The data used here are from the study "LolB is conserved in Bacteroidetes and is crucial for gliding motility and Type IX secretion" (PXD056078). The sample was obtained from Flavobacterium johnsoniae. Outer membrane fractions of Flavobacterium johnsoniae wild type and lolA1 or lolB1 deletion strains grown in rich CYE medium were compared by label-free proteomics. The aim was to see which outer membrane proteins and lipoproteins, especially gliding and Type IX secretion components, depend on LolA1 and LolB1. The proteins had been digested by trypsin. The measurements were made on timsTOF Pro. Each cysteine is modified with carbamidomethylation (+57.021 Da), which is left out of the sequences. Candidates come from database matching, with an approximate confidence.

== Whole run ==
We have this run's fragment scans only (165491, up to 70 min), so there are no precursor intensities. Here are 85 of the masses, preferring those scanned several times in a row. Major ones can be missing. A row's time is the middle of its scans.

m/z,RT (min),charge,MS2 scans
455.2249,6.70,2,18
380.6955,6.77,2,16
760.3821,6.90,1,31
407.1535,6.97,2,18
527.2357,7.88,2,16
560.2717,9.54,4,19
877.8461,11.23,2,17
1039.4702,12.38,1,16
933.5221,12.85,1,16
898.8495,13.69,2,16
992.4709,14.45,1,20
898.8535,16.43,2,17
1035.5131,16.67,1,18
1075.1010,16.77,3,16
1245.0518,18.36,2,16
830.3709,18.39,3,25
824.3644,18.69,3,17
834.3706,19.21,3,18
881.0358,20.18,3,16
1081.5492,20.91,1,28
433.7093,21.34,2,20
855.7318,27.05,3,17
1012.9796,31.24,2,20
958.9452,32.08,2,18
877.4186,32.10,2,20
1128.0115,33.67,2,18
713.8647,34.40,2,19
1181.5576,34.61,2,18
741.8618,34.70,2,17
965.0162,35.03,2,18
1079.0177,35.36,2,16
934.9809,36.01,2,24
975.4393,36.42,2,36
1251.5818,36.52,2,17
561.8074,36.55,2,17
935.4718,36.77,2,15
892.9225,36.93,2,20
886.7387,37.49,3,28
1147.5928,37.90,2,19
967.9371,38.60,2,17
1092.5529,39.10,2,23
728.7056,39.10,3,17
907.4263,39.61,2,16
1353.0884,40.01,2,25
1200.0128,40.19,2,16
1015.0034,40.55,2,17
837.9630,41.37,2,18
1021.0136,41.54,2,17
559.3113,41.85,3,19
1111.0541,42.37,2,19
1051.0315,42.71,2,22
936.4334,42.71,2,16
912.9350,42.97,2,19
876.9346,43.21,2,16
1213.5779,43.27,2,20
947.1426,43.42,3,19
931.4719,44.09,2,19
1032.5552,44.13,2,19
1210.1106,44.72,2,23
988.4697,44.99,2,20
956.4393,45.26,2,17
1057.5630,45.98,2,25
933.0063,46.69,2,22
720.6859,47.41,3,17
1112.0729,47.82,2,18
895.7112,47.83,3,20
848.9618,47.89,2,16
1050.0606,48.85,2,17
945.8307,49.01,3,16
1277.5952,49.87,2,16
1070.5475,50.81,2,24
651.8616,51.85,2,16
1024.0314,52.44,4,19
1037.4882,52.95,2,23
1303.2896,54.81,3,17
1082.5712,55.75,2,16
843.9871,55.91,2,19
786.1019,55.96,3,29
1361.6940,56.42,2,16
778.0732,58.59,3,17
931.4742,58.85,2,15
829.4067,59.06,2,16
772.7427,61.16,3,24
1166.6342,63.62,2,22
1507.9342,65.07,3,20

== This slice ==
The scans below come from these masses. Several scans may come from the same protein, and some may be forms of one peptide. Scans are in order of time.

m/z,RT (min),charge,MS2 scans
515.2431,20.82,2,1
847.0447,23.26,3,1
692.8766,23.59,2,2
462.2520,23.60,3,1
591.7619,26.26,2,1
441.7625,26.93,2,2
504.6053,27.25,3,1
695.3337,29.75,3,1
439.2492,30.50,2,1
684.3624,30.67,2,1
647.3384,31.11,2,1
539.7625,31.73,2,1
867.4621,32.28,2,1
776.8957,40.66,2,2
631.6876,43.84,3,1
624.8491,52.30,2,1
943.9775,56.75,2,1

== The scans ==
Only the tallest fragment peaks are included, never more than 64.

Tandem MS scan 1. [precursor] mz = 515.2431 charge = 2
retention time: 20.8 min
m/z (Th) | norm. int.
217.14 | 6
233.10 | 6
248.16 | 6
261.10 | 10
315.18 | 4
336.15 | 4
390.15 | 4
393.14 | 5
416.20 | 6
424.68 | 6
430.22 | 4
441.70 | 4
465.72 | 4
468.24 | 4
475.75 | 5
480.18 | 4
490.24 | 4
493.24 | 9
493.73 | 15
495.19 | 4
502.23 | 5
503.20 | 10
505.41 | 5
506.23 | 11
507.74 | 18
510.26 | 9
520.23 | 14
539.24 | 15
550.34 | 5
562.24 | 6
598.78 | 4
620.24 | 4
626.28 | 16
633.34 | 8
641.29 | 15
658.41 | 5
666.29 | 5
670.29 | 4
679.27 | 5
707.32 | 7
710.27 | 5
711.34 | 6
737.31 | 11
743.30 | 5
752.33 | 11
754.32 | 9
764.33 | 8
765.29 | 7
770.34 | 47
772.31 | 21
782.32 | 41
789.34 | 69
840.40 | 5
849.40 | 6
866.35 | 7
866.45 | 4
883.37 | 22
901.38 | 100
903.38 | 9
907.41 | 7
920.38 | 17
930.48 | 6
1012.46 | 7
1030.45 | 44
Peak labels: 248.16 (y2), 510.26 (y4), 641.29 (y5), 770.34 (y6), 901.38 (y7), 520.23 (b4), 782.32 (b6), 883.37 (b7), 752.33 (y6-H2O), 503.20 (b4-NH3), 765.29 (b6-NH3), 866.35 (b7-NH3), 754.32 (a6), 506.23 (p-H2O 2+), 495.19 (int. MFDT)
Candidates:
#1 KMEMFDTK, 99%
From: Hypothetical lipoprotein (Fjoh_0974, A5FLB6)

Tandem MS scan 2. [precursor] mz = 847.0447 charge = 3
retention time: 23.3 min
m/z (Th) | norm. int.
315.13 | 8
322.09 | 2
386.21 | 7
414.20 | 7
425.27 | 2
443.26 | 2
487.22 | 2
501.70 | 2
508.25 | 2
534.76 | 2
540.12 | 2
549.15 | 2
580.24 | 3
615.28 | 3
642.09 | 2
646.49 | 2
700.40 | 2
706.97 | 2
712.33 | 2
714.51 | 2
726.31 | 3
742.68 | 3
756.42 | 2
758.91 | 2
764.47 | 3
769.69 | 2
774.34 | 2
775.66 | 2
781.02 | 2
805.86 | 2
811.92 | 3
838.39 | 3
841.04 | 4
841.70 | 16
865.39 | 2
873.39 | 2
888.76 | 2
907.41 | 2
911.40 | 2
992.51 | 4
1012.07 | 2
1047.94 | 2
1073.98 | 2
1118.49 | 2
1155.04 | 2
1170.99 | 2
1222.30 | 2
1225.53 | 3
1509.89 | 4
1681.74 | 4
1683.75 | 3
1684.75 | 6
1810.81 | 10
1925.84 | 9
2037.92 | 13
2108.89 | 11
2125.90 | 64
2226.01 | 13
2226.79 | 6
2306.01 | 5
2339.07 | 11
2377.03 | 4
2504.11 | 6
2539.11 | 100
Peak labels: 1225.53 (y10), 1810.81 (y16), 2125.90 (y19), 2339.07 (y21), 315.13 (b3), 414.20 (b4), 615.28 (b6), 2108.89 (y19-NH3), 386.21 (a4), 841.04 (p-H2O 3+), 2539.11 (p)
Candidates:
#1 AENVSNNGATQNNSDHFSNDYLK, 90%
From: TonB-dependent receptor (Fjoh_4726, A5FAN6)

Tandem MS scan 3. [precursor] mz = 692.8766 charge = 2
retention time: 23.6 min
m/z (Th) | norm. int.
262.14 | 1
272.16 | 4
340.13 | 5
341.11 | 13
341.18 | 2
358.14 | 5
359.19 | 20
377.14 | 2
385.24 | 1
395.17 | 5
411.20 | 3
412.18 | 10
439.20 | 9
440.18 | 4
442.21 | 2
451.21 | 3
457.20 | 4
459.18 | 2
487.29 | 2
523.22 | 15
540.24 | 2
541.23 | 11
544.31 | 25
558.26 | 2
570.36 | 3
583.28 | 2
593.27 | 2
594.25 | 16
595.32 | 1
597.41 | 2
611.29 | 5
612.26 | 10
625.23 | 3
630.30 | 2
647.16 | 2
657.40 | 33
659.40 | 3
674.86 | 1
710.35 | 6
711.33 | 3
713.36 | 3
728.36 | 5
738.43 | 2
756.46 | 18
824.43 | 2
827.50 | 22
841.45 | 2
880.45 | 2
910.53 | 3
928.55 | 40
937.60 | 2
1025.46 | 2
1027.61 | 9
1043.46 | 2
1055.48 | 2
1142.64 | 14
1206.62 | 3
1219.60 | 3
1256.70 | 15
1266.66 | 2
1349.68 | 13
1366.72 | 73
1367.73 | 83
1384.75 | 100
Peak labels: 262.14 (y2), 359.19 (y3), 487.29 (y4), 544.31 (y5), 657.40 (y6), 756.46 (y7), 827.50 (y8), 928.55 (y9), 1027.61 (y10), 1142.64 (y11), 1256.70 (y12), 358.14 (b3), 457.20 (b4), 558.26 (b5), 728.36 (b7), 841.45 (b8), 341.18 (y3-H2O), 910.53 (y9-H2O), 340.13 (b3-H2O), 341.11 (b3-NH3), 439.20 (b4-H2O), 440.18 (b4-NH3), 540.24 (b5-H2O), 541.23 (b5-NH3), 611.29 (b6-H2O), 612.26 (b6-NH3), 710.35 (b7-H2O), 711.33 (b7-NH3), 880.45 (b9-H2O), 1384.75 (p), 385.24 (int. TAVL)
Candidates:
#1 QNDVTAVLGKPDK, 99%
From: Uncharacterized protein (SAMN05444388_105106, A0A1M7BTM5)

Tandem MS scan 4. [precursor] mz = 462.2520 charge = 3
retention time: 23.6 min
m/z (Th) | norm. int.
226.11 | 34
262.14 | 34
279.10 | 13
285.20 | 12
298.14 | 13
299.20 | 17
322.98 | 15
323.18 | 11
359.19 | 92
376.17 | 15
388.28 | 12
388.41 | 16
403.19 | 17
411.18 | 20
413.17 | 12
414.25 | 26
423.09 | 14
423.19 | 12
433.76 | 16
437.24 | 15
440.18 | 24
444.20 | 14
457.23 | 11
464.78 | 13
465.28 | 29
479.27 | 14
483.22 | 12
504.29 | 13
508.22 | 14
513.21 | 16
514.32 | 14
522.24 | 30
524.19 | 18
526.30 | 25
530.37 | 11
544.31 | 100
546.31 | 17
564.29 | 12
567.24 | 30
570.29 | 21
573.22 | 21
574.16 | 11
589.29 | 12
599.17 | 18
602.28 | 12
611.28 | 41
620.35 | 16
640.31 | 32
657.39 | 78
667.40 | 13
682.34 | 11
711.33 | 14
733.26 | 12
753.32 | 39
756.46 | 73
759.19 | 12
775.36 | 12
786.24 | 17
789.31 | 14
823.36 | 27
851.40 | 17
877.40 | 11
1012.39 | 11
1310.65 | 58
Same neutral mass as scan 3, in a different charge state and at about the same time. Shared peaks include scan 3's y2, y3, y5, y6 and y7.
Peak labels: 262.14 (y2), 359.19 (y3), 544.31 (y5), 657.39 (y6), 756.46 (y7), 414.25 (y8 2+), 464.78 (y9 2+), 514.32 (y10 2+), 526.30 (y5-H2O), 440.18 (b4-NH3), 611.28 (b6-H2O), 711.33 (b7-NH3)
Candidates:
#1 QNDVTAVLGKPDK, 99%
From: Uncharacterized protein (SAMN05444388_105106, A0A1M7BTM5)

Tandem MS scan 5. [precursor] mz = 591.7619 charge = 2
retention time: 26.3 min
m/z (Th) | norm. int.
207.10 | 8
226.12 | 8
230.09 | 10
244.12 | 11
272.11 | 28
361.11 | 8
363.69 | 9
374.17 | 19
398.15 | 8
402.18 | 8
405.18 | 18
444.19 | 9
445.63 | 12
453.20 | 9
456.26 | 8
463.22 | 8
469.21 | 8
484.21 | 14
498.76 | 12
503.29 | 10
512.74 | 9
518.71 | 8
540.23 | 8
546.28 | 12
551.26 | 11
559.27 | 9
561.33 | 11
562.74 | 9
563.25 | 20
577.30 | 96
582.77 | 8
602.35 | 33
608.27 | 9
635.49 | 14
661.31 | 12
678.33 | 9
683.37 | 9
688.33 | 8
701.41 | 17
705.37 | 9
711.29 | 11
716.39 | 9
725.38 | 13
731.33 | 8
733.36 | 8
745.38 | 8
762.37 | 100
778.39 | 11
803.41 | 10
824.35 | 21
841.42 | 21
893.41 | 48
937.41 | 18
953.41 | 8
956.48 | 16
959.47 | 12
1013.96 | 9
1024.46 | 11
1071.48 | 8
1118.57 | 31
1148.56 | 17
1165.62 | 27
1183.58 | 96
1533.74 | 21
Peak labels: 577.30 (y5), 705.37 (y6), 762.37 (y7), 893.41 (y8), 1024.46 (y9), 512.74 (y9 2+), 563.25 (y10 2+), 463.22 (y4-NH3), 688.33 (y6-NH3), 272.11 (b3-H2O), 582.77 (p-H2O 2+)
Candidates:
#1 GTMMGQPFEGK, 90%
From: Hypothetical lipoprotein (Fjoh_0974, A5FLB6)

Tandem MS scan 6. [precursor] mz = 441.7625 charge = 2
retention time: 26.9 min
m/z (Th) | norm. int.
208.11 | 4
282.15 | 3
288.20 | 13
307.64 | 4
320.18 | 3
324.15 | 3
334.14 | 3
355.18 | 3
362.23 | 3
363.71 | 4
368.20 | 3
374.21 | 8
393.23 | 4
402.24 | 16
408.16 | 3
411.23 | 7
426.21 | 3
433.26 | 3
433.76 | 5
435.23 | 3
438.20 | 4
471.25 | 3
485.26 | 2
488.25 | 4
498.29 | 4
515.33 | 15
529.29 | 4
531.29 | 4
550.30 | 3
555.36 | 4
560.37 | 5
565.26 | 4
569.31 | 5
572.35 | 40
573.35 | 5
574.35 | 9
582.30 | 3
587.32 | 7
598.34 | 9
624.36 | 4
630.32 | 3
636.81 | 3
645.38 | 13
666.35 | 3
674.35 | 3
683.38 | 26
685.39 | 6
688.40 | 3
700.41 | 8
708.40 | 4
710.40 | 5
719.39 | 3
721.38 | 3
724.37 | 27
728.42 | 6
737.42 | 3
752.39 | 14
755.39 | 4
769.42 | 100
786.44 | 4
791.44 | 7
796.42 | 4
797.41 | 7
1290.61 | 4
Peak labels: nothing assigned
Candidates: no confident match

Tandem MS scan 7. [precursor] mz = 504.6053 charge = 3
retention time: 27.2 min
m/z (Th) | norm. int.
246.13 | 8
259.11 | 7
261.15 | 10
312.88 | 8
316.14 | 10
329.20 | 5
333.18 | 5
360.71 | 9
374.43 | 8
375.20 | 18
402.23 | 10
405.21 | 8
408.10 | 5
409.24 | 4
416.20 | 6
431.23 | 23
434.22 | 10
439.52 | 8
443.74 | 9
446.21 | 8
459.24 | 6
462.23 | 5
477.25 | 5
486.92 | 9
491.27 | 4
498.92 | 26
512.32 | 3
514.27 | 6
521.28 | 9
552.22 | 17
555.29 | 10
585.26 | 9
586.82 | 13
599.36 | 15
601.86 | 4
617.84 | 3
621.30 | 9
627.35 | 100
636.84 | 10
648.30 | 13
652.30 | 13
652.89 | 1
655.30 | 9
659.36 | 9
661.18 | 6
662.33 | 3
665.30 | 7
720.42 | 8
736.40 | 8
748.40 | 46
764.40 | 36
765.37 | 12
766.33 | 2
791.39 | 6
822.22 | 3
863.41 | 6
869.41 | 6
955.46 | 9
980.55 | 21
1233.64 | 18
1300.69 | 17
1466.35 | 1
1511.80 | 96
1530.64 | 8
Peak labels: 261.15 (y2), 405.21 (y4), 748.40 (y7), 514.27 (b4), 627.35 (b5), 764.40 (b6), 431.23 (b7 2+), 434.22 (y8-H2O 2+), 980.55 (y9-H2O), 491.27 (y9-NH3 2+), 1233.64 (b11-H2O), 498.92 (p-NH3 3+), 1511.80 (p), 259.11 (int. SGN)
Candidates:
#1 REDLIHPFVSGNK, 99%
From: 1-aminocyclopropane-1-carboxylate deaminase (SAMN05444388_11382, A0A1M5UB21)

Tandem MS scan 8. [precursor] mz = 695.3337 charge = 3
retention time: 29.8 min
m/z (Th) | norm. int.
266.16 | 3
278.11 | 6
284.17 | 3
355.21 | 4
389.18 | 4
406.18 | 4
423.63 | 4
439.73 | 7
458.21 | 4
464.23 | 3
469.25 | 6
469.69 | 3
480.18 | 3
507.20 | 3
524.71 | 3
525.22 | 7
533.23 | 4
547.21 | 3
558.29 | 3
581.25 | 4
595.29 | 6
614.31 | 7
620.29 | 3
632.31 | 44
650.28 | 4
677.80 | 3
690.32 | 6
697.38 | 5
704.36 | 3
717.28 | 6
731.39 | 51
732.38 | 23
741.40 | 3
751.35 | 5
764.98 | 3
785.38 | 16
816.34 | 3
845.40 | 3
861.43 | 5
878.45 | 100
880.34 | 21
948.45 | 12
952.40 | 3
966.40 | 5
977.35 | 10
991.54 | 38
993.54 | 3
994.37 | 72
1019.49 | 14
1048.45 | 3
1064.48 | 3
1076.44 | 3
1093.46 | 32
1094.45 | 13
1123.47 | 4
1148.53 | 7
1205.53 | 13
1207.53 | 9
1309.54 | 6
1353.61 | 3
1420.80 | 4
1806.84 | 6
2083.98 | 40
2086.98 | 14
Peak labels: 284.17 (y2), 355.21 (y3), 469.25 (y4), 632.31 (y5), 731.39 (y6), 878.45 (y7), 439.73 (y7 2+), 991.54 (y8), 1806.84 (y15), 278.11 (b2), 650.28 (b5), 880.34 (b7), 994.37 (b8), 1093.46 (b9), 1353.61 (b11), 266.16 (y2-H2O), 861.43 (y7-NH3), 389.18 (b3-NH3), 977.35 (b8-NH3), 1076.44 (b9-NH3), 2083.98 (p)
Candidates:
#1 NYKDEDDNVIFVYNAHK, 99%
From: Uncharacterized protein (SAMN05444388_105106, A0A1M7BTM5)
Likely co-fragmented peptide: AGLEAYYYSPQK, charge 2, m/z 695.34; its peaks: 785.38 (y6), 948.45 (y7), 1019.49 (y8), 1148.53 (y9)

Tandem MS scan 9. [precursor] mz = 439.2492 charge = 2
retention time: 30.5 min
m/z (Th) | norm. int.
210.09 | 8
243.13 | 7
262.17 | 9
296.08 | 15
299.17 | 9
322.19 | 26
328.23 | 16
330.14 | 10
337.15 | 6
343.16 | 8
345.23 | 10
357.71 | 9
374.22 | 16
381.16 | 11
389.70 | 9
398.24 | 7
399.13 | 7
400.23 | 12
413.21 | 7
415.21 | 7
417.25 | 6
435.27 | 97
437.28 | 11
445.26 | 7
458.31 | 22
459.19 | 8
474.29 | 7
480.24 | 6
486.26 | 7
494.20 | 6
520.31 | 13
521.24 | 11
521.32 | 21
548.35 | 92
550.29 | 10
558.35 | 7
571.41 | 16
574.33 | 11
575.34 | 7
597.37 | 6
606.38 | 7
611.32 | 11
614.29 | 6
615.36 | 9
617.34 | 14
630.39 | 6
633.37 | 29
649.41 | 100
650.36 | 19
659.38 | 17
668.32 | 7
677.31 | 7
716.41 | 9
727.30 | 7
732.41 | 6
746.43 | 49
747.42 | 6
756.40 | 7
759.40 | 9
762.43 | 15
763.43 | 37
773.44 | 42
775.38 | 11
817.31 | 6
Peak labels: 322.19 (y2), 435.27 (y3), 548.35 (y4), 649.41 (y5), 763.43 (y6), 330.14 (b3), 746.43 (y6-NH3)
Candidates:
#1 NNTLLFR, 99%
From: TonB-dependent receptor (Fjoh_4726, A5FAN6)

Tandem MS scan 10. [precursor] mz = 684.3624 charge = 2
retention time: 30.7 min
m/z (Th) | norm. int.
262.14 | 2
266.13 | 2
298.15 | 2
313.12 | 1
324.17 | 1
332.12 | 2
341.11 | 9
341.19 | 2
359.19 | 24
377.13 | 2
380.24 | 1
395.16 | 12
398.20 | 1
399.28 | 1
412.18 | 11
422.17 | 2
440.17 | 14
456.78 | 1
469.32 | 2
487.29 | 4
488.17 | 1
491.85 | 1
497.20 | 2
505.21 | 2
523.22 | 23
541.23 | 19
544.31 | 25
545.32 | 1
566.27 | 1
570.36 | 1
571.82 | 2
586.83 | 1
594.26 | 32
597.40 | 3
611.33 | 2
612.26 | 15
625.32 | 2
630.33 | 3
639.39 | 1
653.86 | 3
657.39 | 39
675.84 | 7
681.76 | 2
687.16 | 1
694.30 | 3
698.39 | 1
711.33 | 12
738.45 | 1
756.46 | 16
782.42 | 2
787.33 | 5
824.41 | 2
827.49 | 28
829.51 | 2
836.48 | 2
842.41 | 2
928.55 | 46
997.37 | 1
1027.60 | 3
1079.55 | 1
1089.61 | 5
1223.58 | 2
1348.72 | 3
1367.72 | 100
Relative to scan 4, this peptide measures about 17.02 Da lighter. The peaks in common include scan 4's y2, y3, y5, y6 and y7.
Peak labels: 262.14 (y2), 359.19 (y3), 487.29 (y4), 544.31 (y5), 657.39 (y6), 756.46 (y7), 827.49 (y8), 928.55 (y9), 1027.60 (y10), 571.82 (y11 2+), 341.11 (b3), 440.17 (b4), 541.23 (b5), 612.26 (b6), 711.33 (b7), 824.41 (b8), 341.19 (y3-H2O), 639.39 (y6-H2O), 738.45 (y7-H2O), 422.17 (b4-H2O), 523.22 (b5-H2O), 594.26 (b6-H2O), 694.30 (b7-NH3), 313.12 (a3), 412.18 (a4), 675.84 (p-NH3 2+), 398.20 (int. GKPD)
Candidates:
#1 [Gln->pyro-Glu]-QNDVTAVLGKPDK, 99%
From: Uncharacterized protein (SAMN05444388_105106, A0A1M7BTM5)

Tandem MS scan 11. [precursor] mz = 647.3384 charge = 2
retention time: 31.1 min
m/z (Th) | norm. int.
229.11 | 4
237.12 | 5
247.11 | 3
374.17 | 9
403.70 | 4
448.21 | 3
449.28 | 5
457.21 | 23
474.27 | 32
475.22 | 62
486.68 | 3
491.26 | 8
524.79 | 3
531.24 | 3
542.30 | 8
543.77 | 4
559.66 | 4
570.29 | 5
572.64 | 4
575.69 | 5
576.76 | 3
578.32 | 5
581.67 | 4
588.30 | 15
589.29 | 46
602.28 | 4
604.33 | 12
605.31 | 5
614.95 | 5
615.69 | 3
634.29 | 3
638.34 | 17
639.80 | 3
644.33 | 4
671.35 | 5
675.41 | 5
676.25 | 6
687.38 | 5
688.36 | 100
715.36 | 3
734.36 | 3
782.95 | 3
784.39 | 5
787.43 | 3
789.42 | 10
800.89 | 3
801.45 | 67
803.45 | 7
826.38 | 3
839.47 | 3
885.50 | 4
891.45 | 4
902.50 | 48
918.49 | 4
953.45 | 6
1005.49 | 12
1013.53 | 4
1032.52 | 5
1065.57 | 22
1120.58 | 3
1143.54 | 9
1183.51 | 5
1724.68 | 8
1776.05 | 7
Peak labels: 474.27 (y4), 589.29 (y5), 688.36 (y6), 801.45 (y7), 902.50 (y8), 1065.57 (y9), 374.17 (b3-H2O), 475.22 (b4-H2O), 588.30 (b5-H2O), 687.38 (b6-H2O), 638.34 (p-H2O 2+)
Candidates:
#1 EVYTIVDPTTR, 99%
From: Hypothetical lipoprotein (Fjoh_0974, A5FLB6)

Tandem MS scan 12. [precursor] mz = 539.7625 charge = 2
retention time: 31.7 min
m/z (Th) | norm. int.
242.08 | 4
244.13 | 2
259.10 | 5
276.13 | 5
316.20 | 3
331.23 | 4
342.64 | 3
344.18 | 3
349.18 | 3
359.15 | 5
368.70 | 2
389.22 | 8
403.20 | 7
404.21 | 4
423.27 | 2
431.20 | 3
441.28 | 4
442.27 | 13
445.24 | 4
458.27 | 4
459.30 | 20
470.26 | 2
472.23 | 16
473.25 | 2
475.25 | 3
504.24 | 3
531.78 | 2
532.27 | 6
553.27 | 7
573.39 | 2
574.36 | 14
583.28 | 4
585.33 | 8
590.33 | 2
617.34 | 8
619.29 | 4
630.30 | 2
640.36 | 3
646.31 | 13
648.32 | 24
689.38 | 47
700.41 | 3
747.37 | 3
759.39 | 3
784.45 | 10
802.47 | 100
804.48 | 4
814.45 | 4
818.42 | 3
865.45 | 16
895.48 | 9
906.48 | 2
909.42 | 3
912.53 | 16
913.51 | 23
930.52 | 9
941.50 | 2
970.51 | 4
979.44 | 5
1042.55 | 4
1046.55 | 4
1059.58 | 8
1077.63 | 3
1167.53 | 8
Peak labels: 532.27 (y4), 646.31 (y5), 759.39 (y6), 906.48 (y7)
Candidates:
#1 GDFLNDEIR, 75%
From: 1-aminocyclopropane-1-carboxylate deaminase (SAMN05444388_11382, A0A1M5UB21), if the peptide is right

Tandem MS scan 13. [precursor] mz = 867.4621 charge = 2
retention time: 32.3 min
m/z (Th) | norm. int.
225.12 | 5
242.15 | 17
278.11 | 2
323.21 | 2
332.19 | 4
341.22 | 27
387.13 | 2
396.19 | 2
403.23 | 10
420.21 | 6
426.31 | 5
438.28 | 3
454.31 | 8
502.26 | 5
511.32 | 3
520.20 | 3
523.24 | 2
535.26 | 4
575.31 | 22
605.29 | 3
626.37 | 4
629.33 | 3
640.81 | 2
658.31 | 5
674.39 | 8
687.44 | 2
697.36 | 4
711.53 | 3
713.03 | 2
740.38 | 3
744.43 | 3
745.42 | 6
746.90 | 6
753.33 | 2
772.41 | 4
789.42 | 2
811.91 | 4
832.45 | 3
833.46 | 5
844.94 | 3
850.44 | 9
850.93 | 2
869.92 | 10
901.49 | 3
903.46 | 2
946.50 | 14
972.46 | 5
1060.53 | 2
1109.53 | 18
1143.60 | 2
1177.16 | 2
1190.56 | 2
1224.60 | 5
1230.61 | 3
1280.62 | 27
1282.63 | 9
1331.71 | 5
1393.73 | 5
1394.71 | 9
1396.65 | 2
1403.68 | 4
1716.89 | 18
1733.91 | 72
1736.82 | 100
Peak labels: 332.19 (y3), 403.23 (y4), 575.31 (y6), 674.39 (y7), 745.42 (y8), 832.45 (y9), 946.50 (y10), 1280.62 (y13), 640.81 (y13 2+), 1393.73 (y14), 697.36 (y14 2+), 746.90 (y15 2+), 242.15 (b2), 341.22 (b3), 454.31 (b4), 511.32 (b5), 1060.53 (b10), 1331.71 (b13), 225.12 (b2-NH3), 323.21 (b3-H2O), 426.31 (a4), 1733.91 (p)
Candidates:
#1 LQVIGNYNSAVATAQGK, 99%
From: TonB-dependent receptor (Fjoh_4726, A5FAN6)

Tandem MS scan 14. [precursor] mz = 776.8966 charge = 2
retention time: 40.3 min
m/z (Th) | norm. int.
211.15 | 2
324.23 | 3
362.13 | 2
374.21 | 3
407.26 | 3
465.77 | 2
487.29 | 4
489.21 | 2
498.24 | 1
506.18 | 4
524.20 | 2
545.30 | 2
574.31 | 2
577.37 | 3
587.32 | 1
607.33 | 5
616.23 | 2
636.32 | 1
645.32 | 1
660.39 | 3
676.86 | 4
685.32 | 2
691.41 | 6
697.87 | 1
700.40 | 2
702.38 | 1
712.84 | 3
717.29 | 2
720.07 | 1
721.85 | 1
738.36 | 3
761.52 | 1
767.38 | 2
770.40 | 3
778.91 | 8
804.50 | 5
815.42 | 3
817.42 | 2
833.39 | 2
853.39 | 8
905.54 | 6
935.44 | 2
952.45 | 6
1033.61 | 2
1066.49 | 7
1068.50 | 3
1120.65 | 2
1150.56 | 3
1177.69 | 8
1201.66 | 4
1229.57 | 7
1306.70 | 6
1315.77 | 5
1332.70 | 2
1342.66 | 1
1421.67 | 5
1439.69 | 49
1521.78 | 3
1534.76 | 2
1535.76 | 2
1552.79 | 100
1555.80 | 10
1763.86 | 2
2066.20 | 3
Peak labels: 607.33 (y5), 738.36 (y6), 853.39 (y7), 952.45 (y8), 1066.49 (y9), 1229.57 (y10), 1342.66 (y11), 1439.69 (y12), 324.23 (b3), 487.29 (b4), 700.40 (b6), 815.42 (b7), 1150.56 (b10), 935.44 (y8-NH3), 1421.67 (y12-H2O), 1552.79 (p)
Candidates:
#1 IPIYNVDMGFQQK, 99%
From: TonB-dependent receptor (Fjoh_4726, A5FAN6)

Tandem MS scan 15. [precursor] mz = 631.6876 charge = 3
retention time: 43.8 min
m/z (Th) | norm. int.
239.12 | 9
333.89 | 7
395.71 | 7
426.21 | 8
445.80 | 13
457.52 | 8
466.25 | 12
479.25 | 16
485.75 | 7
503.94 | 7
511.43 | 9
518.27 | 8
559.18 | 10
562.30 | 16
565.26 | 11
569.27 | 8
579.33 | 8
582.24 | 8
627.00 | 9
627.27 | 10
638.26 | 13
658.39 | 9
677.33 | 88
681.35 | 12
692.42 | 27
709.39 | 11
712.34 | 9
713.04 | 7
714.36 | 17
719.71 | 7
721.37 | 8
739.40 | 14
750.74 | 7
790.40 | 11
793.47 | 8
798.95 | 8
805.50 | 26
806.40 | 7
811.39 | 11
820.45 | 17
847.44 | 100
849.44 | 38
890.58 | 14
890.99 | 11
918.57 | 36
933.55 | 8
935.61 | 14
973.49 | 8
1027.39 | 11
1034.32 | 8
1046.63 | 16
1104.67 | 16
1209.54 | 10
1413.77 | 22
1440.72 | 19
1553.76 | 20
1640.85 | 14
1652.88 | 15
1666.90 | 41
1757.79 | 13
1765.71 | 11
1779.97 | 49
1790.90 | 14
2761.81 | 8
Peak labels: 562.30 (y5), 677.33 (y6), 790.40 (y7), 395.71 (y7 2+), 847.44 (y8), 1440.72 (y14), 1666.90 (y16), 1779.97 (y17), 805.50 (b8), 918.57 (b9), 1046.63 (b10), 479.25 (y9-H2O 2+), 712.34 (y14-NH3 2+), 890.58 (a9), 239.12 (int. HT)
Candidates:
#1 ILLIHTGGLQGIDGMNIK, 90%
From: 1-aminocyclopropane-1-carboxylate deaminase (SAMN05444388_11382, A0A1M5UB21)

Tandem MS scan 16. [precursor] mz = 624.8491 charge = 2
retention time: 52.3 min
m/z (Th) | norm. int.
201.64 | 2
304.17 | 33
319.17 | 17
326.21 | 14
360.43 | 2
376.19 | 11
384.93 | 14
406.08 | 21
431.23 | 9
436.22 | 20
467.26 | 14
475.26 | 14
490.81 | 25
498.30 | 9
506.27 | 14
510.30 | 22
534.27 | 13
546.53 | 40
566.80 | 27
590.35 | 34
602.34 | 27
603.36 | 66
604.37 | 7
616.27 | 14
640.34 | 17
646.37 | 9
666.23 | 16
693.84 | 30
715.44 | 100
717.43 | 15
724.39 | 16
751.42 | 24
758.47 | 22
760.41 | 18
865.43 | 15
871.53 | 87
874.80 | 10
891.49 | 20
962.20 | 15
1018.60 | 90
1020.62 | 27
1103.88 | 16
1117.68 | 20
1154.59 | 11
Peak labels: 602.34 (y5), 715.44 (y6), 871.53 (y8), 1018.60 (y9), 1117.68 (y10), 534.27 (b5)
Candidates:
#1 MVFGVIDLINK, 90%
From: 1-aminocyclopropane-1-carboxylate deaminase (SAMN05444388_11382, A0A1M5UB21)

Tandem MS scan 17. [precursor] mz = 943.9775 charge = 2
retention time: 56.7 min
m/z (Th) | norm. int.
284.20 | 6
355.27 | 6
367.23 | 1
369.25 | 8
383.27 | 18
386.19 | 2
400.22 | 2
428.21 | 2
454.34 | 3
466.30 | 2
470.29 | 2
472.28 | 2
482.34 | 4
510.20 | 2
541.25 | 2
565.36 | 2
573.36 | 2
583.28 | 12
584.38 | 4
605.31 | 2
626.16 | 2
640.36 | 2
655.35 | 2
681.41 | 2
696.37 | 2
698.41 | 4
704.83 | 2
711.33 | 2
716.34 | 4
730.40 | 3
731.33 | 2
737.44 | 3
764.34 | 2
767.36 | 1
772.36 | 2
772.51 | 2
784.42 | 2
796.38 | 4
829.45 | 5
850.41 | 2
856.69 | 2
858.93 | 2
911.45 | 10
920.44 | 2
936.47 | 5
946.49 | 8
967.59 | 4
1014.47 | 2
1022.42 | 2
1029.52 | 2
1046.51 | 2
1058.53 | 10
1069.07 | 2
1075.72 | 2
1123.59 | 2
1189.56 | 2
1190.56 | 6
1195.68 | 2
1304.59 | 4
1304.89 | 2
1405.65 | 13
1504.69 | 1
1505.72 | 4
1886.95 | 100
Peak labels: 583.28 (y5), 696.37 (y6), 911.45 (y8), 1058.53 (y9), 1189.56 (y10), 1304.59 (y11), 1405.65 (y12), 1504.69 (y13), 858.93 (y15 2+), 284.20 (b3), 383.27 (b4), 482.34 (b5), 698.41 (b7), 829.45 (b8), 850.41 (y15-NH3 2+), 355.27 (a4), 369.25 (int. GLVV)
Candidates:
#1 LGLVVTDMFNTLESGYK, 99%
From: TonB-dependent receptor (Fjoh_4726, A5FAN6)

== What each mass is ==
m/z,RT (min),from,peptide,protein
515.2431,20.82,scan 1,KMEMFDTK,Hypothetical lipoprotein (A5FLB6)
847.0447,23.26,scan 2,AENVSNNGATQNNSDHFSNDYLK,TonB-dependent receptor (A5FAN6)
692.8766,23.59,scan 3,QNDVTAVLGKPDK,Uncharacterized protein (A0A1M7BTM5)
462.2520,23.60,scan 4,QNDVTAVLGKPDK,Uncharacterized protein (A0A1M7BTM5)
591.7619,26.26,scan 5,GTMMGQPFEGK,Hypothetical lipoprotein (A5FLB6)
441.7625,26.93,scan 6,not assigned,-
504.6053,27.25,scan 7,REDLIHPFVSGNK,1-aminocyclopropane-1-carboxylate deaminase (A0A1M5UB21)
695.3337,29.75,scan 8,NYKDEDDNVIFVYNAHK,Uncharacterized protein (A0A1M7BTM5)
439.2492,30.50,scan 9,NNTLLFR,TonB-dependent receptor (A5FAN6)
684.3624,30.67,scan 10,[Gln->pyro-Glu]-QNDVTAVLGKPDK,Uncharacterized protein (A0A1M7BTM5)
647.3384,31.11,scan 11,EVYTIVDPTTR,Hypothetical lipoprotein (A5FLB6)
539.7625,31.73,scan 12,GDFLNDEIR (uncertain),"1-aminocyclopropane-1-carboxylate deaminase (A0A1M5UB21), if the peptide is right"
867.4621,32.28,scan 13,LQVIGNYNSAVATAQGK,TonB-dependent receptor (A5FAN6)
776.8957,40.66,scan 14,IPIYNVDMGFQQK,TonB-dependent receptor (A5FAN6)
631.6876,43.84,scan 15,ILLIHTGGLQGIDGMNIK,1-aminocyclopropane-1-carboxylate deaminase (A0A1M5UB21)
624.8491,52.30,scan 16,MVFGVIDLINK,1-aminocyclopropane-1-carboxylate deaminase (A0A1M5UB21)
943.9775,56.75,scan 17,LGLVVTDMFNTLESGYK,TonB-dependent receptor (A5FAN6)

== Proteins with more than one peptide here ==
- Scans 1, 5 and 11: 3 peptides of Hypothetical lipoprotein (Fjoh_0974, A5FLB6). These scans cover residues 113-123 and 180-198 of its 213 residues.
- Scans 2, 9, 13, 14 and 17: 5 peptides of TonB-dependent receptor (Fjoh_4726, A5FAN6). These scans cover residues 512-534, 706-722, 724-736 and 744-767 of its 803 residues.
- Scans 3, 4, 8 and 10: 2 peptides of Uncharacterized protein (SAMN05444388_105106, A0A1M7BTM5). These scans cover residues 18-47 of its 147 residues.
- Scans 7, 15 and 16: 3 peptides of 1-aminocyclopropane-1-carboxylate deaminase (SAMN05444388_11382, A0A1M5UB21). These scans cover residues 23-35, 253-263 and 272-289 of its 302 residues. Scan 12 may belong here too.